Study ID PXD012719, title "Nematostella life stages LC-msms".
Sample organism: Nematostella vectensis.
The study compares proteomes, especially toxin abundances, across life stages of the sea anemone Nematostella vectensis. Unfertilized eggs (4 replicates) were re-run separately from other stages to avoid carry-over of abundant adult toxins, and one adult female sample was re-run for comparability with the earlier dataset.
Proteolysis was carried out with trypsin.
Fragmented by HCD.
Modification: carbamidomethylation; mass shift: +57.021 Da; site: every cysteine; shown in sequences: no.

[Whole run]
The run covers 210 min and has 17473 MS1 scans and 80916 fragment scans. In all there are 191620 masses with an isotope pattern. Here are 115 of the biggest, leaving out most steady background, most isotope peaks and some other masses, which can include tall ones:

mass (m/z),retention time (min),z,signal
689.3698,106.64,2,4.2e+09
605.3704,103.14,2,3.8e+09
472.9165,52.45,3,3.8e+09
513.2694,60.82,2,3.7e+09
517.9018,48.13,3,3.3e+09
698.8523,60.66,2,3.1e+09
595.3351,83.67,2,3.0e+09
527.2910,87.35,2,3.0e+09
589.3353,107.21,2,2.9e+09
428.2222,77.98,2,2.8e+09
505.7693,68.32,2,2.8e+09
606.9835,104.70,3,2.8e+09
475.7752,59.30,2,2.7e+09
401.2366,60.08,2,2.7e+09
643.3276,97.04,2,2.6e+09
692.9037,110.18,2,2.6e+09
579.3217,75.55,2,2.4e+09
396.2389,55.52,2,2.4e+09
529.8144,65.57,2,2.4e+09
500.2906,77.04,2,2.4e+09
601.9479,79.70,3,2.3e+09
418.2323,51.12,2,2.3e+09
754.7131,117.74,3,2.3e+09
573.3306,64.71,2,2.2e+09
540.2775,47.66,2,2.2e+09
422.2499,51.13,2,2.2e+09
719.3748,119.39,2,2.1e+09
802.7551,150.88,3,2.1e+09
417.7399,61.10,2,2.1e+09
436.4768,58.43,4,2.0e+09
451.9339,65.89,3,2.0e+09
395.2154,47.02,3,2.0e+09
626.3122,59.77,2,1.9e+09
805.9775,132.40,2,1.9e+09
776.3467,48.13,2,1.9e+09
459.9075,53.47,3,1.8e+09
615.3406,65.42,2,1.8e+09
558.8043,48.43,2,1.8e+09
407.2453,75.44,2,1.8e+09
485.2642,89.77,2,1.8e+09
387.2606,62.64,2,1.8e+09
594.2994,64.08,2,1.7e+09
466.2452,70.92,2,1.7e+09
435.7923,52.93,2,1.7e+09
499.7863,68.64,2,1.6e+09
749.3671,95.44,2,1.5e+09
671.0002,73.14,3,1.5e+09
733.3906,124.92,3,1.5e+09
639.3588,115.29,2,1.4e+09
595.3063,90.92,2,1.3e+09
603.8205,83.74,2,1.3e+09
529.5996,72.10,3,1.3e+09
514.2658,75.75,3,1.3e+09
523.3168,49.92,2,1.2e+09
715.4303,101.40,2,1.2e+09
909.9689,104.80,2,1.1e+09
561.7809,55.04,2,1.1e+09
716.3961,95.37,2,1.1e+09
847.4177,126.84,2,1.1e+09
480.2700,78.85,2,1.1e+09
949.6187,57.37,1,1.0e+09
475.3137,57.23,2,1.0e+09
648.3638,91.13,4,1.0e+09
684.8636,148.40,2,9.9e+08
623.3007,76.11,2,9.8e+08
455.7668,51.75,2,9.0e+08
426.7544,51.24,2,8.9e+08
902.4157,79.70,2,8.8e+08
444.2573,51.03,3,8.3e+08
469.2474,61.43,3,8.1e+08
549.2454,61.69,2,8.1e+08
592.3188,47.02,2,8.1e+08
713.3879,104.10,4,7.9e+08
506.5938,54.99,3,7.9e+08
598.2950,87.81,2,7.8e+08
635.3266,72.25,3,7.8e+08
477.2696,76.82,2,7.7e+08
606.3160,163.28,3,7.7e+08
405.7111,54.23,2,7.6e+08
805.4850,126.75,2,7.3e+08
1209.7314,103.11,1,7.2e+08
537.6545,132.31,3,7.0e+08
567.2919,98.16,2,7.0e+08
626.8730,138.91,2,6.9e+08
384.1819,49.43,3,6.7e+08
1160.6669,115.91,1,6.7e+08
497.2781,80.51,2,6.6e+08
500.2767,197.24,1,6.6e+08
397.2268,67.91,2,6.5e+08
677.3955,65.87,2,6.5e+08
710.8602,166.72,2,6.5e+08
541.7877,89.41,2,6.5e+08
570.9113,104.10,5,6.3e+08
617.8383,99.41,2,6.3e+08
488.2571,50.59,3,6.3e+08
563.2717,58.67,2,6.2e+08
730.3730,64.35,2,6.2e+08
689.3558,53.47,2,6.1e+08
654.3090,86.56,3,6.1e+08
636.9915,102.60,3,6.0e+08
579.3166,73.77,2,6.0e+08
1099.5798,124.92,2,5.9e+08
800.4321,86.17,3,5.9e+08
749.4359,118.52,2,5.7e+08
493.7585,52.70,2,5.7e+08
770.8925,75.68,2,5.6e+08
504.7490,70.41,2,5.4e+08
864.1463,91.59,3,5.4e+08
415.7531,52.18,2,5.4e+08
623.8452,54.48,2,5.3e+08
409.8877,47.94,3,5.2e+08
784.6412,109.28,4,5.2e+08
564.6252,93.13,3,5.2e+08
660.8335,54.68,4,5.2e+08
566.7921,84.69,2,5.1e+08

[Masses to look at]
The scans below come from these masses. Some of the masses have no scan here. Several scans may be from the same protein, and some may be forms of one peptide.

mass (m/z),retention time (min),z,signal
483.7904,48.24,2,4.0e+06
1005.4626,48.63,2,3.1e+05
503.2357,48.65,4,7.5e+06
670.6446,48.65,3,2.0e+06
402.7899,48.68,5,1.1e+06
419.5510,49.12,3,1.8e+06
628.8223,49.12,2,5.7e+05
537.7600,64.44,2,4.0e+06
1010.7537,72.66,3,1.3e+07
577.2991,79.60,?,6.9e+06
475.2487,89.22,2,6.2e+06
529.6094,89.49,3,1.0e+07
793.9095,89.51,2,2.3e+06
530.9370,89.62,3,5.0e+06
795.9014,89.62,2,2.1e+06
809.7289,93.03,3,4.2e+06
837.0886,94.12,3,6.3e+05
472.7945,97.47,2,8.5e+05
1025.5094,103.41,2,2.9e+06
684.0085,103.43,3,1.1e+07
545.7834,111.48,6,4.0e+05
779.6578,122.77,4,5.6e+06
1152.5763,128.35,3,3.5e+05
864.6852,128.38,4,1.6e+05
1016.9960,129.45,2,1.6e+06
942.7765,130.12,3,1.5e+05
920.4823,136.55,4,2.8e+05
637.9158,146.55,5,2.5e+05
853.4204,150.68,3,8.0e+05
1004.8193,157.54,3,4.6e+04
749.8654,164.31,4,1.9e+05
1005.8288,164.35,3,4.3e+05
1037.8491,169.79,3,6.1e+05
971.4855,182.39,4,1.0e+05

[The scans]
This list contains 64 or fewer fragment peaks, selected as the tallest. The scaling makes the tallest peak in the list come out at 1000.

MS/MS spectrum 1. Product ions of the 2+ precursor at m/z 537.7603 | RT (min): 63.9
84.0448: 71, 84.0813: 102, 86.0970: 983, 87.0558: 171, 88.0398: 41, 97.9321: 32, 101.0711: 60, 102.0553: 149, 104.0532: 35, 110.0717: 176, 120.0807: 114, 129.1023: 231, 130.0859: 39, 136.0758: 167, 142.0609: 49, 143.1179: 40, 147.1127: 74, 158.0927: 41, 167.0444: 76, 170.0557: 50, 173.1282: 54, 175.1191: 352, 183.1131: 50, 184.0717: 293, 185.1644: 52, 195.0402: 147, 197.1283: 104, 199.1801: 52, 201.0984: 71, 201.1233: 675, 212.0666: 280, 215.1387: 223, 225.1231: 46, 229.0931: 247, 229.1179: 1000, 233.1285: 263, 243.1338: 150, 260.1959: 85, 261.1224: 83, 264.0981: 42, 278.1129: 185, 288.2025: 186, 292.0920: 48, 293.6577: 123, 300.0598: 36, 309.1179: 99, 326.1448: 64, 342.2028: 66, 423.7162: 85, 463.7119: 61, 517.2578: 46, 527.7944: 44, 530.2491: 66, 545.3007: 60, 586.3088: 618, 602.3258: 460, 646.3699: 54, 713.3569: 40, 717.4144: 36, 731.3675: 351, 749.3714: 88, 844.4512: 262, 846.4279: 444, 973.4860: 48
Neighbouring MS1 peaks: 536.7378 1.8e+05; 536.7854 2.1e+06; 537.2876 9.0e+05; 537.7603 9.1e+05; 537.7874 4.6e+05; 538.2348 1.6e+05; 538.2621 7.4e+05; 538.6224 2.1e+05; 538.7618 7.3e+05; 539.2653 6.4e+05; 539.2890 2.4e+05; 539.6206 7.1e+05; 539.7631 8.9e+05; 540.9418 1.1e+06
Labelled peaks:
mz,ion
175.1191,y1 +R
586.3088,y4 +PWQ
293.6577,y4^2+
749.3714,y5 +Y
846.4279,y6 +P
423.7162,y6^2+
229.0931,b2 +NN
326.1448,b3 +P
158.0927,y1-NH3
212.0666,b2-NH3
309.1179,b3-NH3
87.0558,a1
201.0984,a2
84.0448,immonium Q-NH3
101.0711,immonium Q
136.0758,immonium Y
Sequence: NNPYPWQR
Reliability: high
Protein: NADH dehydrogenase [ubiquinone] 1 alpha subcomplex subunit 4 (NEMVEDRAFT_v1g197216, A7RHJ0)

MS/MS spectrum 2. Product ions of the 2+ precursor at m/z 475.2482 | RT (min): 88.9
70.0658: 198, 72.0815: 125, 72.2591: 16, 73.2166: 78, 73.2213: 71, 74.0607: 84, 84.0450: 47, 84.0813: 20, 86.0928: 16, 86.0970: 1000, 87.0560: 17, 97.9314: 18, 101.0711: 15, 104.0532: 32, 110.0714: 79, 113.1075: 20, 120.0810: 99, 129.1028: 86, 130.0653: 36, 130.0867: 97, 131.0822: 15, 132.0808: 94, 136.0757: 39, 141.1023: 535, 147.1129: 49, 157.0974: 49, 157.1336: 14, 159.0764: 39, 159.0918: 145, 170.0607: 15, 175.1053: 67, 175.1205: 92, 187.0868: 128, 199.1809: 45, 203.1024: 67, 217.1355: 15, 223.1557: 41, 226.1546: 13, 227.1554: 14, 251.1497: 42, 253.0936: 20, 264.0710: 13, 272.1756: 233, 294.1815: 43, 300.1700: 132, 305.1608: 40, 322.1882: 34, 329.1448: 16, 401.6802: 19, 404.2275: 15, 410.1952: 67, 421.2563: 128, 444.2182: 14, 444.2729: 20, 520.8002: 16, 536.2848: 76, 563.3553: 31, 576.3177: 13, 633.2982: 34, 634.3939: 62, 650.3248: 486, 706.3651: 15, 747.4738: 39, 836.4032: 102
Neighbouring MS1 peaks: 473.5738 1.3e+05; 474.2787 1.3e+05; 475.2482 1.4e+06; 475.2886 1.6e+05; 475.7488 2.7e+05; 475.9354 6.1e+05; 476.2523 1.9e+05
Labelled peaks:
mz,ion
175.1205,y1 +R
322.1882,y2 +F
421.2563,y3 +V
536.2848,y4 +D
650.3248,y5 +N
836.4032,y6 +W
300.1700,b2 +LW
305.1608,y2-NH3
404.2275,y3-NH3
633.2982,y5-NH3
410.1952,y6-NH3^2+
272.1756,a2
329.1448,NDV internal
72.0815,immonium V
86.0970,immonium L/I
87.0560,immonium N
120.0810,immonium F
159.0918,immonium W
Sequence: LWNDVFR
Reliability: high
Protein: Malate synthase (NEMVEDRAFT_v1g160432, A7RM90)

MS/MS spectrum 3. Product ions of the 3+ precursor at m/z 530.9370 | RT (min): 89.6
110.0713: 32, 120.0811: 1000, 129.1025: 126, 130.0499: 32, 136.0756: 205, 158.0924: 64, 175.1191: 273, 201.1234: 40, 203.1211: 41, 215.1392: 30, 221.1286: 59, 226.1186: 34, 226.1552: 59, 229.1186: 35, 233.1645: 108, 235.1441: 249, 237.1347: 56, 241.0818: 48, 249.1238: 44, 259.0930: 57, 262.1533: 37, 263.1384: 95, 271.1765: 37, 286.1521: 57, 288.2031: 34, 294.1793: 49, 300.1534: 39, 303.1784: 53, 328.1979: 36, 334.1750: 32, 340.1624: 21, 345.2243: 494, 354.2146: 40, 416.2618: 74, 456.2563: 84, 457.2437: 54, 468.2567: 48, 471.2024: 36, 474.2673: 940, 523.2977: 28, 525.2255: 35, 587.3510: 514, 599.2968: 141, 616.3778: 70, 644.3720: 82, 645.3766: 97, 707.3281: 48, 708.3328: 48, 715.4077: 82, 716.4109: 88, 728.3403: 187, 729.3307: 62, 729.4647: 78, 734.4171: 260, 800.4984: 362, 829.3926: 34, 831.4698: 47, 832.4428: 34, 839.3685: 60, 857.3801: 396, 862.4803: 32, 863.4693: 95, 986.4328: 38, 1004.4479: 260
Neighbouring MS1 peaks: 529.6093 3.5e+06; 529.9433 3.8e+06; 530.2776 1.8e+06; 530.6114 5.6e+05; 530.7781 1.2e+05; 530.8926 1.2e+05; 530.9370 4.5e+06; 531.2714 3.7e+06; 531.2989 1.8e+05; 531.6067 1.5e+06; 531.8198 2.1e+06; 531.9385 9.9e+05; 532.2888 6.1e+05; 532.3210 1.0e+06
Labelled peaks:
mz,ion
175.1191,y1 +R
288.2031,y2 +L
345.2243,y3 +G
474.2673,y4 +E
587.3510,y5 +I
294.1793,y5^2+
734.4171,y6 +F
863.4693,y7 +E
226.1552,b2 +KP
354.2146,b3 +Q
468.2567,b5 +GG
599.2968,b6 +M
300.1534,b6^2+
728.3403,b7 +E
857.3801,b8 +E
1004.4479,b9 +F
158.0924,y1-NH3
271.1765,y2-NH3
328.1979,y3-NH3
456.2563,y4-H2O
457.2437,y4-NH3
716.4109,y6-H2O
226.1186,b5-NH3^2+
839.3685,b8-H2O
986.4328,b9-H2O
829.3926,a8
241.0818,EE-H2O internal
259.0930,EE internal
340.1624,PQGG internal
471.2024,PQGGM internal
120.0811,immonium F
Sequence: KPQGGMEEFIEGLR
Reliability: high
Protein: EF-hand domain-containing protein (NEMVEDRAFT_v1g160631, A7RMQ1)
Looks chimeric with: YVALNTLLR [z=2] - b2 263.1384, b3 334.1750, y5 616.3778, y6 729.4647, y7 800.4984

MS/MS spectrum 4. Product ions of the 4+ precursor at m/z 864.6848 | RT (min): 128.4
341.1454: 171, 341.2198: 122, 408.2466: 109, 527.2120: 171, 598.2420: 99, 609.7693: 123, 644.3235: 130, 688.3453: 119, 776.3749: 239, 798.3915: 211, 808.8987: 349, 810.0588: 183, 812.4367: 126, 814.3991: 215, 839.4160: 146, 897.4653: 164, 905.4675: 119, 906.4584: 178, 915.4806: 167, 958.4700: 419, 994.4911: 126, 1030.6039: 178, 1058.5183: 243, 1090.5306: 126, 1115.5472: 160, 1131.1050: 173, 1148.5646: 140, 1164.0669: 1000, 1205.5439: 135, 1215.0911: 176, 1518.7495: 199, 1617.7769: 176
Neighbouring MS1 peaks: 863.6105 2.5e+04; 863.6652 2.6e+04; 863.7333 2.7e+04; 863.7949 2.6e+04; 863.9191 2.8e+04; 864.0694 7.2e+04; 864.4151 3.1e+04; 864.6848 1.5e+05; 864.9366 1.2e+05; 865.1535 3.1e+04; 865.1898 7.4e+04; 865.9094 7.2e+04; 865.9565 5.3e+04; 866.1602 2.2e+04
Labelled peaks:
mz,ion
839.4160,y7
1090.5306,y9 +NH
1205.5439,y10 +D
808.8987,y14^2+
958.4700,y17^2+ +DAI
1115.5472,y20^2+ +DQA
1164.0669,y21^2+ +P
776.3749,y21^3+
810.0588,y22^3+ +T
341.2198,b3 +NLL
915.4806,b9
897.4653,b9-H2O
341.1454,PDQ internal
527.2120,PDQAD internal
Sequence: NLLTSLGDTLTPDQADAIVALQDNHGTIEYEK
Reliability: fairly high
Protein: EF-hand domain-containing protein (NEMVEDRAFT_v1g160631, A7RMQ1)

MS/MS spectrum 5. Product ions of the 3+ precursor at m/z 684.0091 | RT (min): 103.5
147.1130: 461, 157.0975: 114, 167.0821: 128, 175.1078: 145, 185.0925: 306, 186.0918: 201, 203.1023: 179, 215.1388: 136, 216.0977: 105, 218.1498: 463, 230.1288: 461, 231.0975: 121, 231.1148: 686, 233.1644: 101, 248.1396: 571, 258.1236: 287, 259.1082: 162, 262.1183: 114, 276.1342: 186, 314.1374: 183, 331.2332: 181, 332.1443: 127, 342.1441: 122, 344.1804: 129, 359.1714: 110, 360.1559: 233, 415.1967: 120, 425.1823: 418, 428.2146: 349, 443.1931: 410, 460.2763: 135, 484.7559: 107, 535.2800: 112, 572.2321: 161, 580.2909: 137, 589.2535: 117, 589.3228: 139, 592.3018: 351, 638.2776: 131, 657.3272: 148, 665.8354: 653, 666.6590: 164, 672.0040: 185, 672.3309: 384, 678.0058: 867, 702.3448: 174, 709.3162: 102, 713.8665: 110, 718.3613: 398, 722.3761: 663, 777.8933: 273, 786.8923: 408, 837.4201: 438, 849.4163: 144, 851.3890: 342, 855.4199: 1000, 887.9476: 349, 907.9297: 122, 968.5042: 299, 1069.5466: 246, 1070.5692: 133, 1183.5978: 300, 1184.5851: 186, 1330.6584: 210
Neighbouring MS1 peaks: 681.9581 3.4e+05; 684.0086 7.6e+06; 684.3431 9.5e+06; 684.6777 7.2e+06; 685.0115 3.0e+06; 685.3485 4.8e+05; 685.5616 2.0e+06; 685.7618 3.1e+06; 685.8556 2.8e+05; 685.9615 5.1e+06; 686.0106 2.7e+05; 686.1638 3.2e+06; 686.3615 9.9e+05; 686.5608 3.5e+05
Labelled peaks:
mz,ion
147.1130,y1 +K
218.1498,y2 +A
331.2332,y3 +L
460.2763,y4 +E
589.3228,y5 +E
718.3613,y6 +E
855.4199,y7 +H
428.2146,y7^2+
968.5042,y8 +L
484.7559,y8^2+
1069.5466,y9 +T
535.2800,y9^2+
1183.5978,y10 +N
592.3018,y10^2+
1330.6584,y11 +F
665.8354,y11^2+
722.3761,y12^2+ +L
786.8923,y13^2+ +E
837.4201,y14^2+ +T
887.9476,y15^2+ +T
276.1342,b2 +QF
657.3272,y11-NH3^2+
713.8665,y12-NH3^2+
777.8933,y13-H2O^2+
258.1236,b2-H2O
259.1082,b2-NH3
359.1714,b3-H2O
360.1559,b3-NH3
702.3448,b6-H2O
849.4163,b7-H2O
851.3890,b14-H2O^2+
907.9297,b15-H2O^2+
248.1396,a2
678.0058,precursor-H2O^3+
175.1078,TT-CO internal
185.0925,TT-H2O internal
203.1023,TT internal
215.1388,TL internal
216.0977,NT internal
231.0975,TE internal
262.1183,FN internal
314.1374,TTE-H2O internal
332.1443,TTE internal
344.1804,TEL internal
Sequence: QFTTELFNTLHEEELAK
Reliability: high
Protein: Malate synthase (NEMVEDRAFT_v1g160432, A7RM90)

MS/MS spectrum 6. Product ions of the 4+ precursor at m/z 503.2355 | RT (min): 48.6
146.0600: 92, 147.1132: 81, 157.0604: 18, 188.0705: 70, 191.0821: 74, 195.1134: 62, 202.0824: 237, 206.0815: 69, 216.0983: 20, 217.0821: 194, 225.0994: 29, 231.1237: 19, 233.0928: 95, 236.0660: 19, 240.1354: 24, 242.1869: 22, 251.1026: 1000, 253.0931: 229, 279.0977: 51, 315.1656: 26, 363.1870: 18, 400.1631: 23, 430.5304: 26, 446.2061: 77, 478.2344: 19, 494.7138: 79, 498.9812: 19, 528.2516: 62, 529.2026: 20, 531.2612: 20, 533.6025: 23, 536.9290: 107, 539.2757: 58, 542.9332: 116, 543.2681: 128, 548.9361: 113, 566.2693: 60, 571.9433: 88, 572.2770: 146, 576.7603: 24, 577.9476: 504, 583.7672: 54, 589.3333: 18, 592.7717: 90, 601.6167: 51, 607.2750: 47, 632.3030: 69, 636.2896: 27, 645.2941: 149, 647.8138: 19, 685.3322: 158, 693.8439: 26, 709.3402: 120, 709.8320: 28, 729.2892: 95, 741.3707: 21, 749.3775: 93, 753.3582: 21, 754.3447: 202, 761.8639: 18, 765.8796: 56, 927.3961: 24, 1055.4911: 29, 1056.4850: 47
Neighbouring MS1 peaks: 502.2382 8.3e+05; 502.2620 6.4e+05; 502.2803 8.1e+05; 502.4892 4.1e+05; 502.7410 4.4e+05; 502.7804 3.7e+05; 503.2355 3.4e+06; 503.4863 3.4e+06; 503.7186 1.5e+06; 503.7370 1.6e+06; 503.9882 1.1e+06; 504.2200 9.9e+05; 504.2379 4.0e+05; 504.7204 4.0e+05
Labelled peaks:
mz,ion
363.1870,y3 +KES
576.7603,y9^2+
645.2941,y10^2+ +H
430.5304,y10^3+
709.3402,y11^2+ +K
765.8796,y12^2+ +L
548.9361,y13^3+ +N
577.9476,y14^3+ +S
632.3030,y15^3+ +Y
279.0977,b2 +DY
572.2770,b9^2+
217.0821,y2-H2O
636.2896,y10-H2O^2+
251.1026,a2
498.9812,precursor-NH3^4+
202.0824,SN internal
242.1869,LK internal
315.1656,SNL internal
Sequence: DYSNLKHERPDYEKES
Reliability: high
Protein: NADH dehydrogenase [ubiquinone] 1 alpha subcomplex subunit 4 (NEMVEDRAFT_v1g197216, A7RHJ0)

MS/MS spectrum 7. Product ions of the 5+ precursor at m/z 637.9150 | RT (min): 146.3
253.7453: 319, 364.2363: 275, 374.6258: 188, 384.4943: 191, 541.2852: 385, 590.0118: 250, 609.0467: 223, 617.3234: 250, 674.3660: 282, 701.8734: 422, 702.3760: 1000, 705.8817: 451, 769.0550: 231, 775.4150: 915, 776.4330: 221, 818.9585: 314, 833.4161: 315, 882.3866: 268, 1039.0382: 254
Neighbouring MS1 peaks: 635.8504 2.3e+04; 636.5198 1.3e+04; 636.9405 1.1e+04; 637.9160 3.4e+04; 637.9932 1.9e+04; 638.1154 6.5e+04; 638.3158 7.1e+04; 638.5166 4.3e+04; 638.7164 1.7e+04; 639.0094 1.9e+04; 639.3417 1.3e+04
Labelled peaks:
mz,ion
701.8734,y11^2+
775.4150,y12^2+ +F
364.2363,b3 +HII
882.3866,b7
Sequence: HIICDNEPMAGALVDFGLYFFHNLHVR
Reliability: low
Protein: Malate synthase (NEMVEDRAFT_v1g160432, A7RM90), if the peptide is right

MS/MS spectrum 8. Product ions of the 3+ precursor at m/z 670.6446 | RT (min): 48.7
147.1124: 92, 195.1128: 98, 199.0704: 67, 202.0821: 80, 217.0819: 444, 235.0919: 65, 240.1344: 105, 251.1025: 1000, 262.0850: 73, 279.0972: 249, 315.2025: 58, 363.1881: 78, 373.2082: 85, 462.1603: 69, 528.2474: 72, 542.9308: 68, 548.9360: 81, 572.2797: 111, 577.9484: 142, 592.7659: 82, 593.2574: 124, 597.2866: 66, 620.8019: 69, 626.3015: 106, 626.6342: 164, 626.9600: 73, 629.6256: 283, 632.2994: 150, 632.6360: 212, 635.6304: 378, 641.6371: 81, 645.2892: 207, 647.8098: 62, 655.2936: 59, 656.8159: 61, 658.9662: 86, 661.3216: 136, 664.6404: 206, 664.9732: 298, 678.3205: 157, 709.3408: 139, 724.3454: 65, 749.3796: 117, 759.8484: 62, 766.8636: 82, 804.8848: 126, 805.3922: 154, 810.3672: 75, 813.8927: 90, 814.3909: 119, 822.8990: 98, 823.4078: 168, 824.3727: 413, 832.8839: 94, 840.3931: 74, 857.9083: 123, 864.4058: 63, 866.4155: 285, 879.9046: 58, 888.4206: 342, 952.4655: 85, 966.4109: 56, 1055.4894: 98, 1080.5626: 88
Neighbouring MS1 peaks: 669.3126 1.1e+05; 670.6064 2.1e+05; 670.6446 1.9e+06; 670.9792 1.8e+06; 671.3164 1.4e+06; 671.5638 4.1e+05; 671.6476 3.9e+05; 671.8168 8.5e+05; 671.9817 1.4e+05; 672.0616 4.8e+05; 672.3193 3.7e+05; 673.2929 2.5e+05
The same neutral mass as scan 6, in a different charge state and at about the same time. Shared peaks include that scan's b2, b9^2+, y3, y10^2+, y11^2+, y13^3+, y14^3+ and y15^3+.
Labelled peaks:
mz,ion
235.0919,y2 +ES
363.1881,y3 +K
655.2936,y5 +YE
645.2892,y10^2+
709.3408,y11^2+ +K
822.8990,y13^2+ +NL
548.9360,y13^3+
866.4155,y14^2+ +S
577.9484,y14^3+
632.2994,y15^3+ +Y
279.0972,b2 +DY
593.2574,b5 +SNL
572.2797,b9^2+
620.8019,b10^2+ +P
678.3205,b11^2+ +D
759.8484,b12^2+ +Y
824.3727,b13^2+ +E
888.4206,b14^2+ +K
217.0819,y2-H2O
813.8927,y13-H2O^2+
814.3909,y13-NH3^2+
857.9083,y14-NH3^2+
462.1603,b4-H2O
840.3931,b7-H2O
879.9046,b14-NH3^2+
251.1025,a2
664.6404,precursor-H2O^3+
664.9732,precursor-NH3^3+
202.0821,SN internal
632.6360,y15^3+ iso1
823.4078,y13^2+ iso1
Sequence: DYSNLKHERPDYEKES
Reliability: high
Protein: NADH dehydrogenase [ubiquinone] 1 alpha subcomplex subunit 4 (NEMVEDRAFT_v1g197216, A7RHJ0)

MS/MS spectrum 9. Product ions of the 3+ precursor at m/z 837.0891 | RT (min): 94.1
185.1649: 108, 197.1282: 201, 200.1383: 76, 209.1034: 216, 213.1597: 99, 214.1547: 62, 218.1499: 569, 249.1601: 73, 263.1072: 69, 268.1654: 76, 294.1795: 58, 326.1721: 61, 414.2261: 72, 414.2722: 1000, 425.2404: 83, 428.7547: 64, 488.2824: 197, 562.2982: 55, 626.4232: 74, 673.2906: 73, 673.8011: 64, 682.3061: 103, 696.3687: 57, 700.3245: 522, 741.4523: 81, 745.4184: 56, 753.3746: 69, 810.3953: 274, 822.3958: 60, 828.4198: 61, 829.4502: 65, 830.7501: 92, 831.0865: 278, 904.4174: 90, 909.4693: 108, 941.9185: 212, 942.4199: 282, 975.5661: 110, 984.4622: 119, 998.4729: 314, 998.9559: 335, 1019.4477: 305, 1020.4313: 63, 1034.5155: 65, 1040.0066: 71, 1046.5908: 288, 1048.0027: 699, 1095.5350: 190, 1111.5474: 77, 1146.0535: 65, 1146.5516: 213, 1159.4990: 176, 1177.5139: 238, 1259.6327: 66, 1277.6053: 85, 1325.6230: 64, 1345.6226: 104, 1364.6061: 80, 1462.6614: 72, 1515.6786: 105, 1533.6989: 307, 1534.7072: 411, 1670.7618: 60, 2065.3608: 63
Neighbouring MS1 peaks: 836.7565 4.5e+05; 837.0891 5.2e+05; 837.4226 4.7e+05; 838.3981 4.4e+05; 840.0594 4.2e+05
Labelled peaks:
mz,ion
218.1499,y2 +AK
414.2722,y4 +PV
626.4232,y6 +LV
741.4523,y7 +D
975.5661,y9 +HP
488.2824,y9^2+
1046.5908,y10 +A
745.4184,y14^2+
700.3245,b6
904.4174,b8 +GF
1019.4477,b9 +D
1177.5139,b11 +GT
682.3061,b12^2+ +W
1462.6614,b13 +V
1533.6989,b14 +A
1670.7618,b15 +H
941.9185,b17^2+ +PD
998.4729,b18^2+ +L
1048.0027,b19^2+ +V
1146.0535,b21^2+ +PV
200.1383,y2-H2O
1159.4990,b11-H2O
673.2906,b12-H2O^2+
1515.6786,b14-H2O
830.7501,precursor-H2O^3+
831.0865,precursor-NH3^3+
185.1649,LV-CO internal
197.1282,VP internal
209.1034,AH internal
213.1597,LV internal
268.1654,PVA internal
326.1721,PDL internal
425.2404,PDLV internal
942.4199,b17^2+ iso1
1146.5516,b21^2+ iso1
1534.7072,b14 iso1
Sequence: EREVADGFDGTWVAHPDLVPVAK with an M+1 precursor
Reliability: high
Protein: Malate synthase (NEMVEDRAFT_v1g160432, A7RM90)

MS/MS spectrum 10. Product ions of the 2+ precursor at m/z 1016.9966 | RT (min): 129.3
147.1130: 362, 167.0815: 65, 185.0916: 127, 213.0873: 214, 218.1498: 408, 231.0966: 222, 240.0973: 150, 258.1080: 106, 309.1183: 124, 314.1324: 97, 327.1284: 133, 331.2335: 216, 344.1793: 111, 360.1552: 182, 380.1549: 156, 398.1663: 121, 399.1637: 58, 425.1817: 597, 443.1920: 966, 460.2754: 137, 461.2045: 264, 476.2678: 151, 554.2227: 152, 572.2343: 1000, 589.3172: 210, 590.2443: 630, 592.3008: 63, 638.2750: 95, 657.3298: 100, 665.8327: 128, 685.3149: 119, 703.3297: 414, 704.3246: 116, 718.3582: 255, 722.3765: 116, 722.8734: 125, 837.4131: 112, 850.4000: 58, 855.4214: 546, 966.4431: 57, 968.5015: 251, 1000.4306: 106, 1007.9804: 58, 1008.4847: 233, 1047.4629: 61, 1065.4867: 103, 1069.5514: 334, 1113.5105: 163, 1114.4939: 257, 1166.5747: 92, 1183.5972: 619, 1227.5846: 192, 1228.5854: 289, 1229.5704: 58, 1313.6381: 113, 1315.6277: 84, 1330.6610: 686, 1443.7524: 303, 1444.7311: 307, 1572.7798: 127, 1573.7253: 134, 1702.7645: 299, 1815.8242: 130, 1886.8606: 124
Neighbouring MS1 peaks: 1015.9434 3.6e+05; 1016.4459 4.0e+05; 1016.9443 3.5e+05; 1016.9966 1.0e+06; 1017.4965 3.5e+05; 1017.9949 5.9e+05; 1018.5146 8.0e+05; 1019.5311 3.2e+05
Compared with scan 5, the neutral mass is about 17.03 Da lighter. The peaks in common include that scan's y8, y9, y10, y10^2+, y11, y11^2+, y12^2+ and y14^2+.
Labelled peaks:
mz,ion
147.1130,y1 +K
218.1498,y2 +A
331.2335,y3 +L
460.2754,y4 +E
589.3172,y5 +E
718.3582,y6 +E
855.4214,y7 +H
968.5015,y8 +L
1069.5514,y9 +T
1183.5972,y10 +N
592.3008,y10^2+
1330.6610,y11 +F
665.8327,y11^2+
1443.7524,y12 +L
722.3765,y12^2+
1572.7798,y13 +E
837.4131,y14^2+ +T
360.1552,b3 +[-17.0265]-QFT
461.2045,b4 +T
590.2443,b5 +E
703.3297,b6 +L
850.4000,b7 +F
1065.4867,b9 +NT
1315.6277,b11 +LH
1573.7253,b13 +EE
1702.7645,b14 +E
1815.8242,b15 +L
1886.8606,b16 +A
1166.5747,y10-NH3
1313.6381,y11-NH3
657.3298,y11-NH3^2+
443.1920,b4-H2O
572.2343,b5-H2O
685.3149,b6-H2O
1047.4629,b9-H2O
1007.9804,precursor-H2O^2+
1008.4847,precursor-NH3^2+
213.0873,TE-H2O internal
231.0966,TE internal
344.1793,TEL internal
722.8734,y12^2+ iso1
Sequence: [-17.0265]-QFTTELFNTLHEEELAK
Reliability: high
Protein: Malate synthase (NEMVEDRAFT_v1g160432, A7RM90)

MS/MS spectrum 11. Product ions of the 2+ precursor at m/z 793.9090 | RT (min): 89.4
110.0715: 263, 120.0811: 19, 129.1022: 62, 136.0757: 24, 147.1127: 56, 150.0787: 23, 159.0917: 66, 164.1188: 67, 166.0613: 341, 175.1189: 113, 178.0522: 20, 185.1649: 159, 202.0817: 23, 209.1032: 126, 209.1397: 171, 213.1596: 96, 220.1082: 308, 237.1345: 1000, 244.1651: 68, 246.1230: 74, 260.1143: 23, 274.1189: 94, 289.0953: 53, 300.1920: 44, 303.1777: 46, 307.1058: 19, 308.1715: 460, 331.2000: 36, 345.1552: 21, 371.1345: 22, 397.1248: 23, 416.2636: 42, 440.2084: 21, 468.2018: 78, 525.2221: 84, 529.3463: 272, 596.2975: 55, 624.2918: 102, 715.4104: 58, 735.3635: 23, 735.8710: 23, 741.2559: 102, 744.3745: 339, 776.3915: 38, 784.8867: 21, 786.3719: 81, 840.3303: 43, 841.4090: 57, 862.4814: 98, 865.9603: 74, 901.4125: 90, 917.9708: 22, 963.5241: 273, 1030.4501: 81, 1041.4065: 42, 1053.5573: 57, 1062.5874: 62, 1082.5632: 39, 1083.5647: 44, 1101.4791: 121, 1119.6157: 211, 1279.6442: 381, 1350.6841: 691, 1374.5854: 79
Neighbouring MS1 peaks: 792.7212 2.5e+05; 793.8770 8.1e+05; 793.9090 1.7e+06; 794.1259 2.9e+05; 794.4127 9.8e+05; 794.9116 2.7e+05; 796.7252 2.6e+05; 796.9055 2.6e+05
Labelled peaks:
mz,ion
175.1189,y1 +R
303.1777,y2 +Q
416.2636,y3 +L
529.3463,y4 +L
715.4104,y6 +AD
862.4814,y7 +F
963.5241,y8 +T
1062.5874,y9 +V
1119.6157,y10 +G
1279.6442,y11 +C
1350.6841,y12 +A
744.3745,y13^2+ +H
237.1345,b2 +VH
308.1715,b3 +A
468.2018,b4 +C
525.2221,b5 +G
624.2918,b6 +V
735.3635,y13-H2O^2+
209.1397,a2
440.2084,a4
596.2975,a6
209.1032,HA internal
289.0953,ACG internal
110.0715,immonium H
120.0811,immonium F
735.8710,y13-H2O^2+ iso1
Sequence: VHACGVTFADLLQR
Reliability: high
Protein: Enoyl reductase (ER) domain-containing protein (NEMVEDRAFT_v1g86996, A7RMP3)

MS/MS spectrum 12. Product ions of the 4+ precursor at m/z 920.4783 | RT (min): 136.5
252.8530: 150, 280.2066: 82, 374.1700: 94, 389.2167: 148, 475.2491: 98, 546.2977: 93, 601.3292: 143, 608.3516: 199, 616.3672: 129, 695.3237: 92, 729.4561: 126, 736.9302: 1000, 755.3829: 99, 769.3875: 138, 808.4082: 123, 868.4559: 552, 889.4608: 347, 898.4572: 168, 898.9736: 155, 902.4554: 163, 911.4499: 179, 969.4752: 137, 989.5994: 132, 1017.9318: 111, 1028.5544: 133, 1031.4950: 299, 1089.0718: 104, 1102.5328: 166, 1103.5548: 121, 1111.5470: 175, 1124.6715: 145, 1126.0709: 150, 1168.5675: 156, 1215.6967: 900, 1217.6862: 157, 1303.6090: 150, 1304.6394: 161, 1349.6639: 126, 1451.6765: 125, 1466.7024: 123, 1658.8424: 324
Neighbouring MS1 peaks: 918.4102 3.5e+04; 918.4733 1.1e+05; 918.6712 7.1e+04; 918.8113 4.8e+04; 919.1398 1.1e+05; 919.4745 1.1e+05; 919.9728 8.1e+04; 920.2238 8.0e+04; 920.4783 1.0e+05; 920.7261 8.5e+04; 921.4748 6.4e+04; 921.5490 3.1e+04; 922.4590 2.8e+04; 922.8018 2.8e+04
Labelled peaks:
mz,ion
616.3672,y6
729.4561,y7 +I
989.5994,y9 +FL
1215.6967,y11 +PE
608.3516,y11^2+
769.3875,b7
868.4559,b8 +V
969.4752,b18^2+
1102.5328,b21-NH3^2+
374.1700,PEF internal
Sequence: IPLCAVDVPSGWDVEKGNPEGIQPEFLISLTAPK with an M+2 precursor
Reliability: low
Protein: NAD(P)H-hydrate epimerase (v1g228490, A7RPT4), if the peptide is right

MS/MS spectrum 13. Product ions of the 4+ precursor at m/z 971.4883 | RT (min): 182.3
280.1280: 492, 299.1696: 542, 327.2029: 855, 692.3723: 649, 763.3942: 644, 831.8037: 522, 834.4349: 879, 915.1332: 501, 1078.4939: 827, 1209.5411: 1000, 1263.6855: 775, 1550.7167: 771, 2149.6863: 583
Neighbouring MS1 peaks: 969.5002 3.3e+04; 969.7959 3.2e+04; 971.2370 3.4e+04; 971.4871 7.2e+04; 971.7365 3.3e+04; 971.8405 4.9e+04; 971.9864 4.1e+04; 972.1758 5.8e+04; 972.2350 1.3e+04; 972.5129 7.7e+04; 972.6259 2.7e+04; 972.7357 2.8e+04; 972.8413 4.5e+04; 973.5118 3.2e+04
Labelled peaks:
mz,ion
763.3942,y7
834.4349,y8 +A
1078.4939,y10 +ED
1209.5411,y11 +M
1550.7167,y14 +NNL
327.2029,b3 +VNI
299.1696,AIN internal
Sequence: VNISVALQYLNSWMMGIGAVAINNLMEDAATSEISR with an M+1 precursor
Reliability: low
Protein: Malate synthase (NEMVEDRAFT_v1g160432, A7RM90), if the peptide is right

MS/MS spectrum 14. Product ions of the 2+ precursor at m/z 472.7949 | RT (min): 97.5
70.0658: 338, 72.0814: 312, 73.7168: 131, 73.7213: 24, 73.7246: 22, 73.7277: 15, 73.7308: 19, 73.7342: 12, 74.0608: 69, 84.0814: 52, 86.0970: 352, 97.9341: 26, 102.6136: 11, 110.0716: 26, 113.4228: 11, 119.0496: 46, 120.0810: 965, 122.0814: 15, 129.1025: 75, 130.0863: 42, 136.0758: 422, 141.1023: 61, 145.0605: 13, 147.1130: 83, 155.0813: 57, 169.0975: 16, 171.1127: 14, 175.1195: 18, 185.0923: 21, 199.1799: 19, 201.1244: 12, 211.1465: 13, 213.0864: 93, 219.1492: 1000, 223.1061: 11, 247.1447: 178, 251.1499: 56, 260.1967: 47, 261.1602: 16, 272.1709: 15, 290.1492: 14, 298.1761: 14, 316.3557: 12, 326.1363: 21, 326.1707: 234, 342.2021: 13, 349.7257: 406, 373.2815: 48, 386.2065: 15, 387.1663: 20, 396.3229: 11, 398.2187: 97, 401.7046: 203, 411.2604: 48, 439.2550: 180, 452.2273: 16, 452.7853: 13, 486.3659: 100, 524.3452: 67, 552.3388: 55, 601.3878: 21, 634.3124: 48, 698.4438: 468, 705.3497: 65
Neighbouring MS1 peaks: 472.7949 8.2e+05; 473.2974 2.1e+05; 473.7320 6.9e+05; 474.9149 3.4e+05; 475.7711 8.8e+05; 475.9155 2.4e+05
Labelled peaks:
mz,ion
147.1130,y1 +K
260.1967,y2 +L
373.2815,y3 +L
486.3659,y4 +L
601.3878,y5 +D
698.4438,y6 +P
349.7257,y6^2+
247.1447,b2 +FV
129.1025,y1-H2O
130.0863,y1-NH3
219.1492,a2
185.0923,PD-CO internal
213.0864,PD internal
326.1707,PDL internal
342.2021,DLL internal
439.2550,PDLL internal
552.3388,PDLLL internal
70.0658,immonium P
72.0814,immonium V
84.0814,immonium K-NH3
86.0970,immonium L/I
120.0810,immonium F
Sequence: FVPDLLLK
Reliability: high
Protein: NAD(P)H-hydrate epimerase (v1g228490, A7RPT4)

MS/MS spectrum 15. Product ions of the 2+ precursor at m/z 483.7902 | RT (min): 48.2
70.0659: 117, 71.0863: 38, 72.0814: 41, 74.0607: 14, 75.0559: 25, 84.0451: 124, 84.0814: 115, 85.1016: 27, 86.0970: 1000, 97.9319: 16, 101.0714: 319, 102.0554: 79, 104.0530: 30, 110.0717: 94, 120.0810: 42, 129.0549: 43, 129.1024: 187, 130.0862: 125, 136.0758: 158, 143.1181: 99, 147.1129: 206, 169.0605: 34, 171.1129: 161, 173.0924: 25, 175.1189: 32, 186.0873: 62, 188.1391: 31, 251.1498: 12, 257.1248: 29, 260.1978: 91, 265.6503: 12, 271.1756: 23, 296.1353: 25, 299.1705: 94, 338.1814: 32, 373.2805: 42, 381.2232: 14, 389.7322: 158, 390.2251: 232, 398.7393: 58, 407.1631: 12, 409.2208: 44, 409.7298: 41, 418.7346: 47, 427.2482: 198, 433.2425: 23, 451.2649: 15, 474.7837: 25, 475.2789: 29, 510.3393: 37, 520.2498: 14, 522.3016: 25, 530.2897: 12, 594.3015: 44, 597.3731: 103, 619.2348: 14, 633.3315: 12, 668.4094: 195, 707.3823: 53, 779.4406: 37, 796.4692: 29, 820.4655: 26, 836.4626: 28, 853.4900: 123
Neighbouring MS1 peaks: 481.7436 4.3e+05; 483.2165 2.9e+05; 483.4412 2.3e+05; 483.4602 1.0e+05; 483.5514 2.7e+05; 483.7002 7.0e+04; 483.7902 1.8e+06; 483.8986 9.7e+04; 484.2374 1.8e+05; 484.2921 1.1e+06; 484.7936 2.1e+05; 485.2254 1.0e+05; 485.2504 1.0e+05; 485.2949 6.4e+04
Labelled peaks:
mz,ion
147.1129,y1 +K
260.1978,y2 +L
373.2805,y3 +L
510.3393,y4 +H
597.3731,y5 +S
668.4094,y6 +A
796.4692,y7 +Q
398.7393,y7^2+
853.4900,y8 +G
427.2482,y8^2+
171.1129,b2 +LG
299.1705,b3 +Q
594.3015,b6 +ASH
707.3823,b7 +L
820.4655,b8 +L
129.1024,y1-H2O
130.0862,y1-NH3
779.4406,y7-NH3
389.7322,y7-H2O^2+
390.2251,y7-NH3^2+
836.4626,y8-NH3
418.7346,y8-NH3^2+
143.1181,a2
271.1756,a3
474.7837,precursor-H2O^2+
475.2789,precursor-NH3^2+
186.0873,GQ internal
251.1498,HL internal
257.1248,GQA internal
296.1353,ASH internal
338.1814,SHL internal
409.2208,ASHL internal
451.2649,SHLL internal
84.0451,immonium Q-NH3
84.0814,immonium K-NH3
86.0970,immonium L/I
101.0714,immonium Q
110.0717,immonium H
Sequence: LGQASHLLK
Reliability: high
Protein: Malate synthase (NEMVEDRAFT_v1g160432, A7RM90)

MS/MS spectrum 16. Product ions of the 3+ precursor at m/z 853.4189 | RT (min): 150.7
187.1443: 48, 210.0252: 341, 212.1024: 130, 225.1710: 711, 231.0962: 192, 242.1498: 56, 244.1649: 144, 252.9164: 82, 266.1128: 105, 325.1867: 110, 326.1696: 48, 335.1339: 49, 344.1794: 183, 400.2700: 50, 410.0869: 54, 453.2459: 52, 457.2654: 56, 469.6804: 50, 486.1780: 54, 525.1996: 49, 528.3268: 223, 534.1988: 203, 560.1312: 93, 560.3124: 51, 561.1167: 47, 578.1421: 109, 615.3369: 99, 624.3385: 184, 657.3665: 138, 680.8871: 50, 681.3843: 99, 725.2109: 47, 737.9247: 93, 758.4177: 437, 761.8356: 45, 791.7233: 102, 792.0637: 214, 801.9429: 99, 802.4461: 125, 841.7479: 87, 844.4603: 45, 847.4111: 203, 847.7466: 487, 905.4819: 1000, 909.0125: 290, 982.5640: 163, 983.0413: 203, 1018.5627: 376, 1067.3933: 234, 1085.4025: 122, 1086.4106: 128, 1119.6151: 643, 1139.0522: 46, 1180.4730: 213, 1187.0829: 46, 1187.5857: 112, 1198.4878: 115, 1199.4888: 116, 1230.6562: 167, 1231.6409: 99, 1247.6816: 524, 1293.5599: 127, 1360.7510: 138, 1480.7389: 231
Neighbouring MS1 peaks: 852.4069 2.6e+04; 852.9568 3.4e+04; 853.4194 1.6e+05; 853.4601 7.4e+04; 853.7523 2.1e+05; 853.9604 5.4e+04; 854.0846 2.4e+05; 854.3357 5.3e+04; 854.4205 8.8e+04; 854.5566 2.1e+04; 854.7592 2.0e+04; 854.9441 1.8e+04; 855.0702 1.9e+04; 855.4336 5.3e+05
Labelled peaks:
mz,ion
758.4177,y6
905.4819,y7 +F
453.2459,y7^2+
1018.5627,y8 +L
844.4603,y14^2+
Sequence: NAGATCYMNSVIQQLFMIPELR with an M+2 precursor
Reliability: low
Protein: ubiquitinyl hydrolase 1 (NEMVEDRAFT_v1g172156, A7SMM5), if the peptide is right

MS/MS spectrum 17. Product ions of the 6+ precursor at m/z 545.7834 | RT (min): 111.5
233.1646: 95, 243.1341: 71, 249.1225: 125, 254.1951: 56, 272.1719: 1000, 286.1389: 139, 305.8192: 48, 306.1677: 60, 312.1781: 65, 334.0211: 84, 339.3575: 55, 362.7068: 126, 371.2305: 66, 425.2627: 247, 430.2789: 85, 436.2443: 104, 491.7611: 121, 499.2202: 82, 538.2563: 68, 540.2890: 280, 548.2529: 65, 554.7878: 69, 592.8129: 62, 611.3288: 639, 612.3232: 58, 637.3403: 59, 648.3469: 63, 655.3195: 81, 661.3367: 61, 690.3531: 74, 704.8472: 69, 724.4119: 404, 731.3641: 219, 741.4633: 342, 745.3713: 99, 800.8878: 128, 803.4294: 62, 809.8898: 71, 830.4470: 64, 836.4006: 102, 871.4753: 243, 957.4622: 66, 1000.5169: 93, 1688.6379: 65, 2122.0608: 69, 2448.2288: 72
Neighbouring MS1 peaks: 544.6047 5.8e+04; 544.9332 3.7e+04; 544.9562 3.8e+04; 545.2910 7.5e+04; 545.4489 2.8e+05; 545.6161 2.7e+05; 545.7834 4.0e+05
Labelled peaks:
mz,ion
312.1781,y2 +HR
425.2627,y3 +L
540.2890,y4 +D
611.3288,y5 +A
306.1677,y5^2+
724.4119,y6 +L
362.7068,y6^2+
871.4753,y7 +F
436.2443,y7^2+
1000.5169,y8 +E
592.8129,y10^2+ +AL
286.1389,b3 +GVE
491.7611,y8-H2O^2+
648.3469,y11-NH3^2+
243.1341,LE internal
Sequence: GVEVVSDVHPDHAHILSYQALEFLADLHR with an M+2 precursor
Reliability: fairly high
Protein: Malate synthase (NEMVEDRAFT_v1g160432, A7RM90)

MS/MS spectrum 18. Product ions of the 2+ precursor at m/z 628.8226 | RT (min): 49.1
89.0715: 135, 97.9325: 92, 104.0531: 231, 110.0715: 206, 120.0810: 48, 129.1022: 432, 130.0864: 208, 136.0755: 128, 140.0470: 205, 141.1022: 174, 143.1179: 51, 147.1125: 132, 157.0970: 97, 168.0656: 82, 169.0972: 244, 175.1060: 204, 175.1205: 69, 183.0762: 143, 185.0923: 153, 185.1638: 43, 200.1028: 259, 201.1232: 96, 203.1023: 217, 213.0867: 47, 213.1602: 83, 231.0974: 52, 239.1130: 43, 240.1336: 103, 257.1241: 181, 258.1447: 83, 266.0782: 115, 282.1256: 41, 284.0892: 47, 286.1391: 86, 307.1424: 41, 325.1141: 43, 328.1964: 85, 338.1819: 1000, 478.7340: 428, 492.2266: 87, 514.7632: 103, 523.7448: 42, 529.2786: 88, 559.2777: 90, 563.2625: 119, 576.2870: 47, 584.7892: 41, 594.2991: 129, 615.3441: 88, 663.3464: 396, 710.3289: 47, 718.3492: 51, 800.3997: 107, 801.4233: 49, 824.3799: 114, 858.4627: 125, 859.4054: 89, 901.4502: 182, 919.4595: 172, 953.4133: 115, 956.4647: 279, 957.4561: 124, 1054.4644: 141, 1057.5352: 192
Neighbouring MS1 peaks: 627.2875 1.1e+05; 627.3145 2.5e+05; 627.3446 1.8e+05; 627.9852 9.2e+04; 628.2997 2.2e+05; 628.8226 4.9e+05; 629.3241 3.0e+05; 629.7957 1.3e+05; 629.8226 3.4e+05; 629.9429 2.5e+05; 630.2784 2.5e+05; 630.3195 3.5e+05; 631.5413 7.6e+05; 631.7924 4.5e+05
Labelled peaks:
mz,ion
175.1205,y1 +R
338.1819,y2 +Y
663.3464,y5 +PID
800.3997,y6 +H
901.4502,y7 +T
1057.5352,y9 +GV
529.2786,y9^2+
200.1028,b2 +AQ
257.1241,b3 +G
594.2991,b6 +VTH
919.4595,b9 +PID
584.7892,y10-NH3^2+
183.0762,b2-NH3
239.1130,b3-H2O
576.2870,b6-H2O
240.1336,GVT-H2O internal
258.1447,GVT internal
110.0715,immonium H
136.0755,immonium Y
Sequence: AQGVTHPIDYR
Reliability: high
Protein: Enoyl reductase (ER) domain-containing protein (NEMVEDRAFT_v1g86996, A7RMP3)

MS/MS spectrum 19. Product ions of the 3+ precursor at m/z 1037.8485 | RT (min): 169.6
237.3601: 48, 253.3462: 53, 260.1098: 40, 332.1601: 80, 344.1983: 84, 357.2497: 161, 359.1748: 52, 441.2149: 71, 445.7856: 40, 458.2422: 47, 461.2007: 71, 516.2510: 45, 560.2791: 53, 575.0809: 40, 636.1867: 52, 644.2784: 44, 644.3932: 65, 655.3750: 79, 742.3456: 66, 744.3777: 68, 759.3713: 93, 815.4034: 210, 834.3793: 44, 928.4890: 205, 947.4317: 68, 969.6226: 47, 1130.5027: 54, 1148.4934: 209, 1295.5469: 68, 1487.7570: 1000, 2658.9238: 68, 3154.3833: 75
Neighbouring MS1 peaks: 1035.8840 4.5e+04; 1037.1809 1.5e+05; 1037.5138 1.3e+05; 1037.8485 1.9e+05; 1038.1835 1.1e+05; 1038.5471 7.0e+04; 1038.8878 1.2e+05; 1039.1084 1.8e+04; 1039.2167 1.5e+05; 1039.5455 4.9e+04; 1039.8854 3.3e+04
Labelled peaks:
mz,ion
357.2497,y3 +PKL
655.3750,y6 +NPS
815.4034,y7 +C
928.4890,y8 +L
1487.7570,y13
744.3777,y13^2+
260.1098,b2 +QM
359.1748,b3 +V
458.2422,b4 +V
759.3713,b7 +SDV
1148.4934,b10 +MEE
1295.5469,b11 +F
441.2149,b4-NH3
742.3456,b7-NH3
332.1601,PAY internal
461.2007,PAYE internal
Sequence: QMVVSDVMEEFLTIPAYEVLCNPSPKL with an M+2 precursor
Reliability: fairly high
Protein: Malate synthase (NEMVEDRAFT_v1g160432, A7RM90)

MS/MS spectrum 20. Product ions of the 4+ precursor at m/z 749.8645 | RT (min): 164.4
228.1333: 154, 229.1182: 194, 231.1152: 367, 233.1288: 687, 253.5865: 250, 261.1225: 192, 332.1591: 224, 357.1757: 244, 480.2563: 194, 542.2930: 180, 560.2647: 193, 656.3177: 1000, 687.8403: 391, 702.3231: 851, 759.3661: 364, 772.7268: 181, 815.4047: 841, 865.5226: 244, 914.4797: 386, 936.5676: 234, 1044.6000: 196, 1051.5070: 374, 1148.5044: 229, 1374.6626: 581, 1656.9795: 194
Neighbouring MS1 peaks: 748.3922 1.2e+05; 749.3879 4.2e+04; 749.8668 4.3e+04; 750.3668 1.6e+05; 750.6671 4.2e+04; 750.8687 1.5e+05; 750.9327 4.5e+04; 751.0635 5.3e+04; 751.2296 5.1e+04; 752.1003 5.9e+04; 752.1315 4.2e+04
Labelled peaks:
mz,ion
542.2930,y5
702.3231,y6 +C
815.4047,y7 +L
914.4797,y8 +V
1374.6626,y12
687.8403,y12^2+
759.3661,b7
1148.5044,b10 +MEE
229.1182,EV internal
231.1152,MV internal
332.1591,PAY internal
Sequence: QMVVSDVMEEFLTIPAYEVLCNPSPK
Reliability: fairly high
Protein: Malate synthase (NEMVEDRAFT_v1g160432, A7RM90)

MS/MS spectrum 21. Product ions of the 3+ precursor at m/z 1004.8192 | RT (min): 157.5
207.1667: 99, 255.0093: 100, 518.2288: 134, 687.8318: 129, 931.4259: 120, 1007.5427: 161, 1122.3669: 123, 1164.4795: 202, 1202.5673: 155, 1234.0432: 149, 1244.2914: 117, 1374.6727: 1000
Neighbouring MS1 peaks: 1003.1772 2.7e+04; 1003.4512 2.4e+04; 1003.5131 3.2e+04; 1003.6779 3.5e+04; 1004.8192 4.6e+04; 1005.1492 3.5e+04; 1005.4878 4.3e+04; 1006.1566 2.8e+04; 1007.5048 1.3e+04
Labelled peaks:
mz,ion
1374.6727,y12
687.8318,y12^2+
1164.4795,b10
Sequence: QMVVSDVM[+15.9949]EEFLTIPAYEVLCNPSPK
Reliability: very low
Not ruled out: QM[+15.9949]VVSDVMEEFLTIPAYEVLCNPSPK [very low]
These differ only in where the modification sits.
Protein: Malate synthase (NEMVEDRAFT_v1g160432, A7RM90), if the peptide is right

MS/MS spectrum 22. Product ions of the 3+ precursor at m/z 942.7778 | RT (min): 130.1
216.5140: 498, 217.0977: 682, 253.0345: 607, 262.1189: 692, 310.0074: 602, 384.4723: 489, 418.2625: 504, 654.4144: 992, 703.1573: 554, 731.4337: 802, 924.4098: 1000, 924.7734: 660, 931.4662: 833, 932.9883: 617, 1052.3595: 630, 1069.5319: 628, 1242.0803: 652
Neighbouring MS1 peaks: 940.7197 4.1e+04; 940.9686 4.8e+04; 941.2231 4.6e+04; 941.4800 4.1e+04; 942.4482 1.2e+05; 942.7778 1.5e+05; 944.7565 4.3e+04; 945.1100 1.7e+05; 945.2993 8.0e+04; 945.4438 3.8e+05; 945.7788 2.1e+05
Labelled peaks:
mz,ion
731.4337,y7
931.4662,y16^2+
1069.5319,y18^2+ +EF
262.1189,b2 +FN
Sequence: FNDYFEFPREIDMEPYTELGLAK with an M+2 precursor
Reliability: low
Protein: ubiquitinyl hydrolase 1 (NEMVEDRAFT_v1g172156, A7SMM5), if the peptide is right

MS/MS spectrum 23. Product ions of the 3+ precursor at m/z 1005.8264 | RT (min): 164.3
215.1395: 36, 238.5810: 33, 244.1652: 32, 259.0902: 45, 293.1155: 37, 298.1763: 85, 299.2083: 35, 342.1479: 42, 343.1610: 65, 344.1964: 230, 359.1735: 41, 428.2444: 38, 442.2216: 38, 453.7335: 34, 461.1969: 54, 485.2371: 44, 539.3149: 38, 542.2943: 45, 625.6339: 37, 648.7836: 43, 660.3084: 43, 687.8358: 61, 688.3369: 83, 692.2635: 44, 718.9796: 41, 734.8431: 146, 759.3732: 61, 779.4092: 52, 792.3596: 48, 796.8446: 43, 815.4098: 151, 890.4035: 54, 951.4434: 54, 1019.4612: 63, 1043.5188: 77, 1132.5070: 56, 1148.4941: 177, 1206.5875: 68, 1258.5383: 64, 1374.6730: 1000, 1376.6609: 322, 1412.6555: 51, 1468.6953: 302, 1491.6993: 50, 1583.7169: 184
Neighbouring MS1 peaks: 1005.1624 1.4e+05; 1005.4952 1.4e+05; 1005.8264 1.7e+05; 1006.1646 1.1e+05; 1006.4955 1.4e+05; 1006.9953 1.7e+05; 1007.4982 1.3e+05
Labelled peaks:
mz,ion
244.1652,y2 +PK
428.2444,y4 +PS
542.2943,y5 +N
815.4098,y7 +LC
1043.5188,y9 +EV
1206.5875,y10 +Y
1374.6730,y12 +PA
687.8358,y12^2+
359.1735,b3 +QMV
660.3084,b6 +VSD
759.3732,b7 +V
342.1479,b3-NH3
688.3369,y12^2+ iso1
Sequence: QMVVSDVM[+15.9949]EEFLTIPAYEVLCNPSPK with an M+3 precursor
Reliability: fairly high
Protein: Malate synthase (NEMVEDRAFT_v1g160432, A7RM90)

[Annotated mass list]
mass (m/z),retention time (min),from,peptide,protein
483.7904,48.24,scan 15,LGQASHLLK,Malate synthase (A7RM90)
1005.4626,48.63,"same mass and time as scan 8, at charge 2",DYSNLKHERPDYEKES,NADH dehydrogenase [ubiquinone] 1 alpha subcomplex subunit 4 (A7RHJ0)
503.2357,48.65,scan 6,DYSNLKHERPDYEKES,NADH dehydrogenase [ubiquinone] 1 alpha subcomplex subunit 4 (A7RHJ0)
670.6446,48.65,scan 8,DYSNLKHERPDYEKES,NADH dehydrogenase [ubiquinone] 1 alpha subcomplex subunit 4 (A7RHJ0)
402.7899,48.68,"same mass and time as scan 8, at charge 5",DYSNLKHERPDYEKES,NADH dehydrogenase [ubiquinone] 1 alpha subcomplex subunit 4 (A7RHJ0)
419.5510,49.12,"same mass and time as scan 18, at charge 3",AQGVTHPIDYR,Enoyl reductase (ER) domain-containing protein (A7RMP3)
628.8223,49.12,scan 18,AQGVTHPIDYR,Enoyl reductase (ER) domain-containing protein (A7RMP3)
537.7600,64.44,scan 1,NNPYPWQR,NADH dehydrogenase [ubiquinone] 1 alpha subcomplex subunit 4 (A7RHJ0)
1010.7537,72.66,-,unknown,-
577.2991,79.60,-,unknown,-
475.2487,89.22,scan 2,LWNDVFR,Malate synthase (A7RM90)
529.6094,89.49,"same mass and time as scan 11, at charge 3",VHACGVTFADLLQR,Enoyl reductase (ER) domain-containing protein (A7RMP3)
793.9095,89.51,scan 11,VHACGVTFADLLQR,Enoyl reductase (ER) domain-containing protein (A7RMP3)
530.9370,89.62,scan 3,KPQGGMEEFIEGLR,EF-hand domain-containing protein (A7RMQ1)
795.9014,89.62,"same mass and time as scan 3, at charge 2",KPQGGMEEFIEGLR,EF-hand domain-containing protein (A7RMQ1)
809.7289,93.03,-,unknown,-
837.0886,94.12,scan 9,EREVADGFDGTWVAHPDLVPVAK with an M+1 precursor,Malate synthase (A7RM90)
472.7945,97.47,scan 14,FVPDLLLK,v1g228490
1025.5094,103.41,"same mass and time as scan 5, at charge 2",QFTTELFNTLHEEELAK,Malate synthase (A7RM90)
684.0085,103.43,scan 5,QFTTELFNTLHEEELAK,Malate synthase (A7RM90)
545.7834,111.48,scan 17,GVEVVSDVHPDHAHILSYQALEFLADLHR with an M+2 precursor,Malate synthase (A7RM90)
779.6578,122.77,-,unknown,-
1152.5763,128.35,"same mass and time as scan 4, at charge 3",NLLTSLGDTLTPDQADAIVALQDNHGTIEYEK,EF-hand domain-containing protein (A7RMQ1)
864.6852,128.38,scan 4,NLLTSLGDTLTPDQADAIVALQDNHGTIEYEK,EF-hand domain-containing protein (A7RMQ1)
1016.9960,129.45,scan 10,[-17.0265]-QFTTELFNTLHEEELAK,Malate synthase (A7RM90)
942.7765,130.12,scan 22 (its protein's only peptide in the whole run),FNDYFEFPREIDMEPYTELGLAK with an M+2 precursor (uncertain),"ubiquitinyl hydrolase 1 (A7SMM5), if the peptide is right (rests on one peptide)"
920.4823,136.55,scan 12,IPLCAVDVPSGWDVEKGNPEGIQPEFLISLTAPK with an M+2 precursor (uncertain),"v1g228490, if the peptide is right"
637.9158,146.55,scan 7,HIICDNEPMAGALVDFGLYFFHNLHVR (uncertain),"Malate synthase (A7RM90), if the peptide is right"
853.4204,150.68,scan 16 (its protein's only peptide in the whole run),NAGATCYMNSVIQQLFMIPELR with an M+2 precursor (uncertain),"ubiquitinyl hydrolase 1 (A7SMM5), if the peptide is right (rests on one peptide)"
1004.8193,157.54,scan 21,QMVVSDVM[+15.9949]EEFLTIPAYEVLCNPSPK (only a guess),"Malate synthase (A7RM90), if the peptide is right"
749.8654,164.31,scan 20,QMVVSDVMEEFLTIPAYEVLCNPSPK,Malate synthase (A7RM90)
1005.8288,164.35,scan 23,QMVVSDVM[+15.9949]EEFLTIPAYEVLCNPSPK with an M+3 precursor,Malate synthase (A7RM90)
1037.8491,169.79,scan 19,QMVVSDVMEEFLTIPAYEVLCNPSPKL with an M+2 precursor,Malate synthase (A7RM90)
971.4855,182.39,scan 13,VNISVALQYLNSWMMGIGAVAINNLMEDAATSEISR with an M+1 precursor (uncertain),"Malate synthase (A7RM90), if the peptide is right"

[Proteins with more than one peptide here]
- Scans 1, 6 and 8: 2 peptides of NADH dehydrogenase [ubiquinone] 1 alpha subcomplex subunit 4 (NEMVEDRAFT_v1g197216, A7RHJ0). These scans cover residues 46-53 and 67-82 of its 82 residues.
- Scans 2, 5, 9, 10, 15, 17, 19, 20 and 23: 7 peptides of Malate synthase (NEMVEDRAFT_v1g160432, A7RM90). These scans cover residues 8-36, 219-225, 350-372, 470-486 and 495-530 of its 530 residues. Scans 7, 13 and 21 may belong here too.
- Scans 3 and 4: 2 peptides of EF-hand domain-containing protein (NEMVEDRAFT_v1g160631, A7RMQ1). These scans cover residues 75-88 and 105-136 of its 144 residues.
- Scans 11 and 18: 2 peptides of Enoyl reductase (ER) domain-containing protein (NEMVEDRAFT_v1g86996, A7RMP3). These scans cover residues 72-85 and 220-230 of its 388 residues.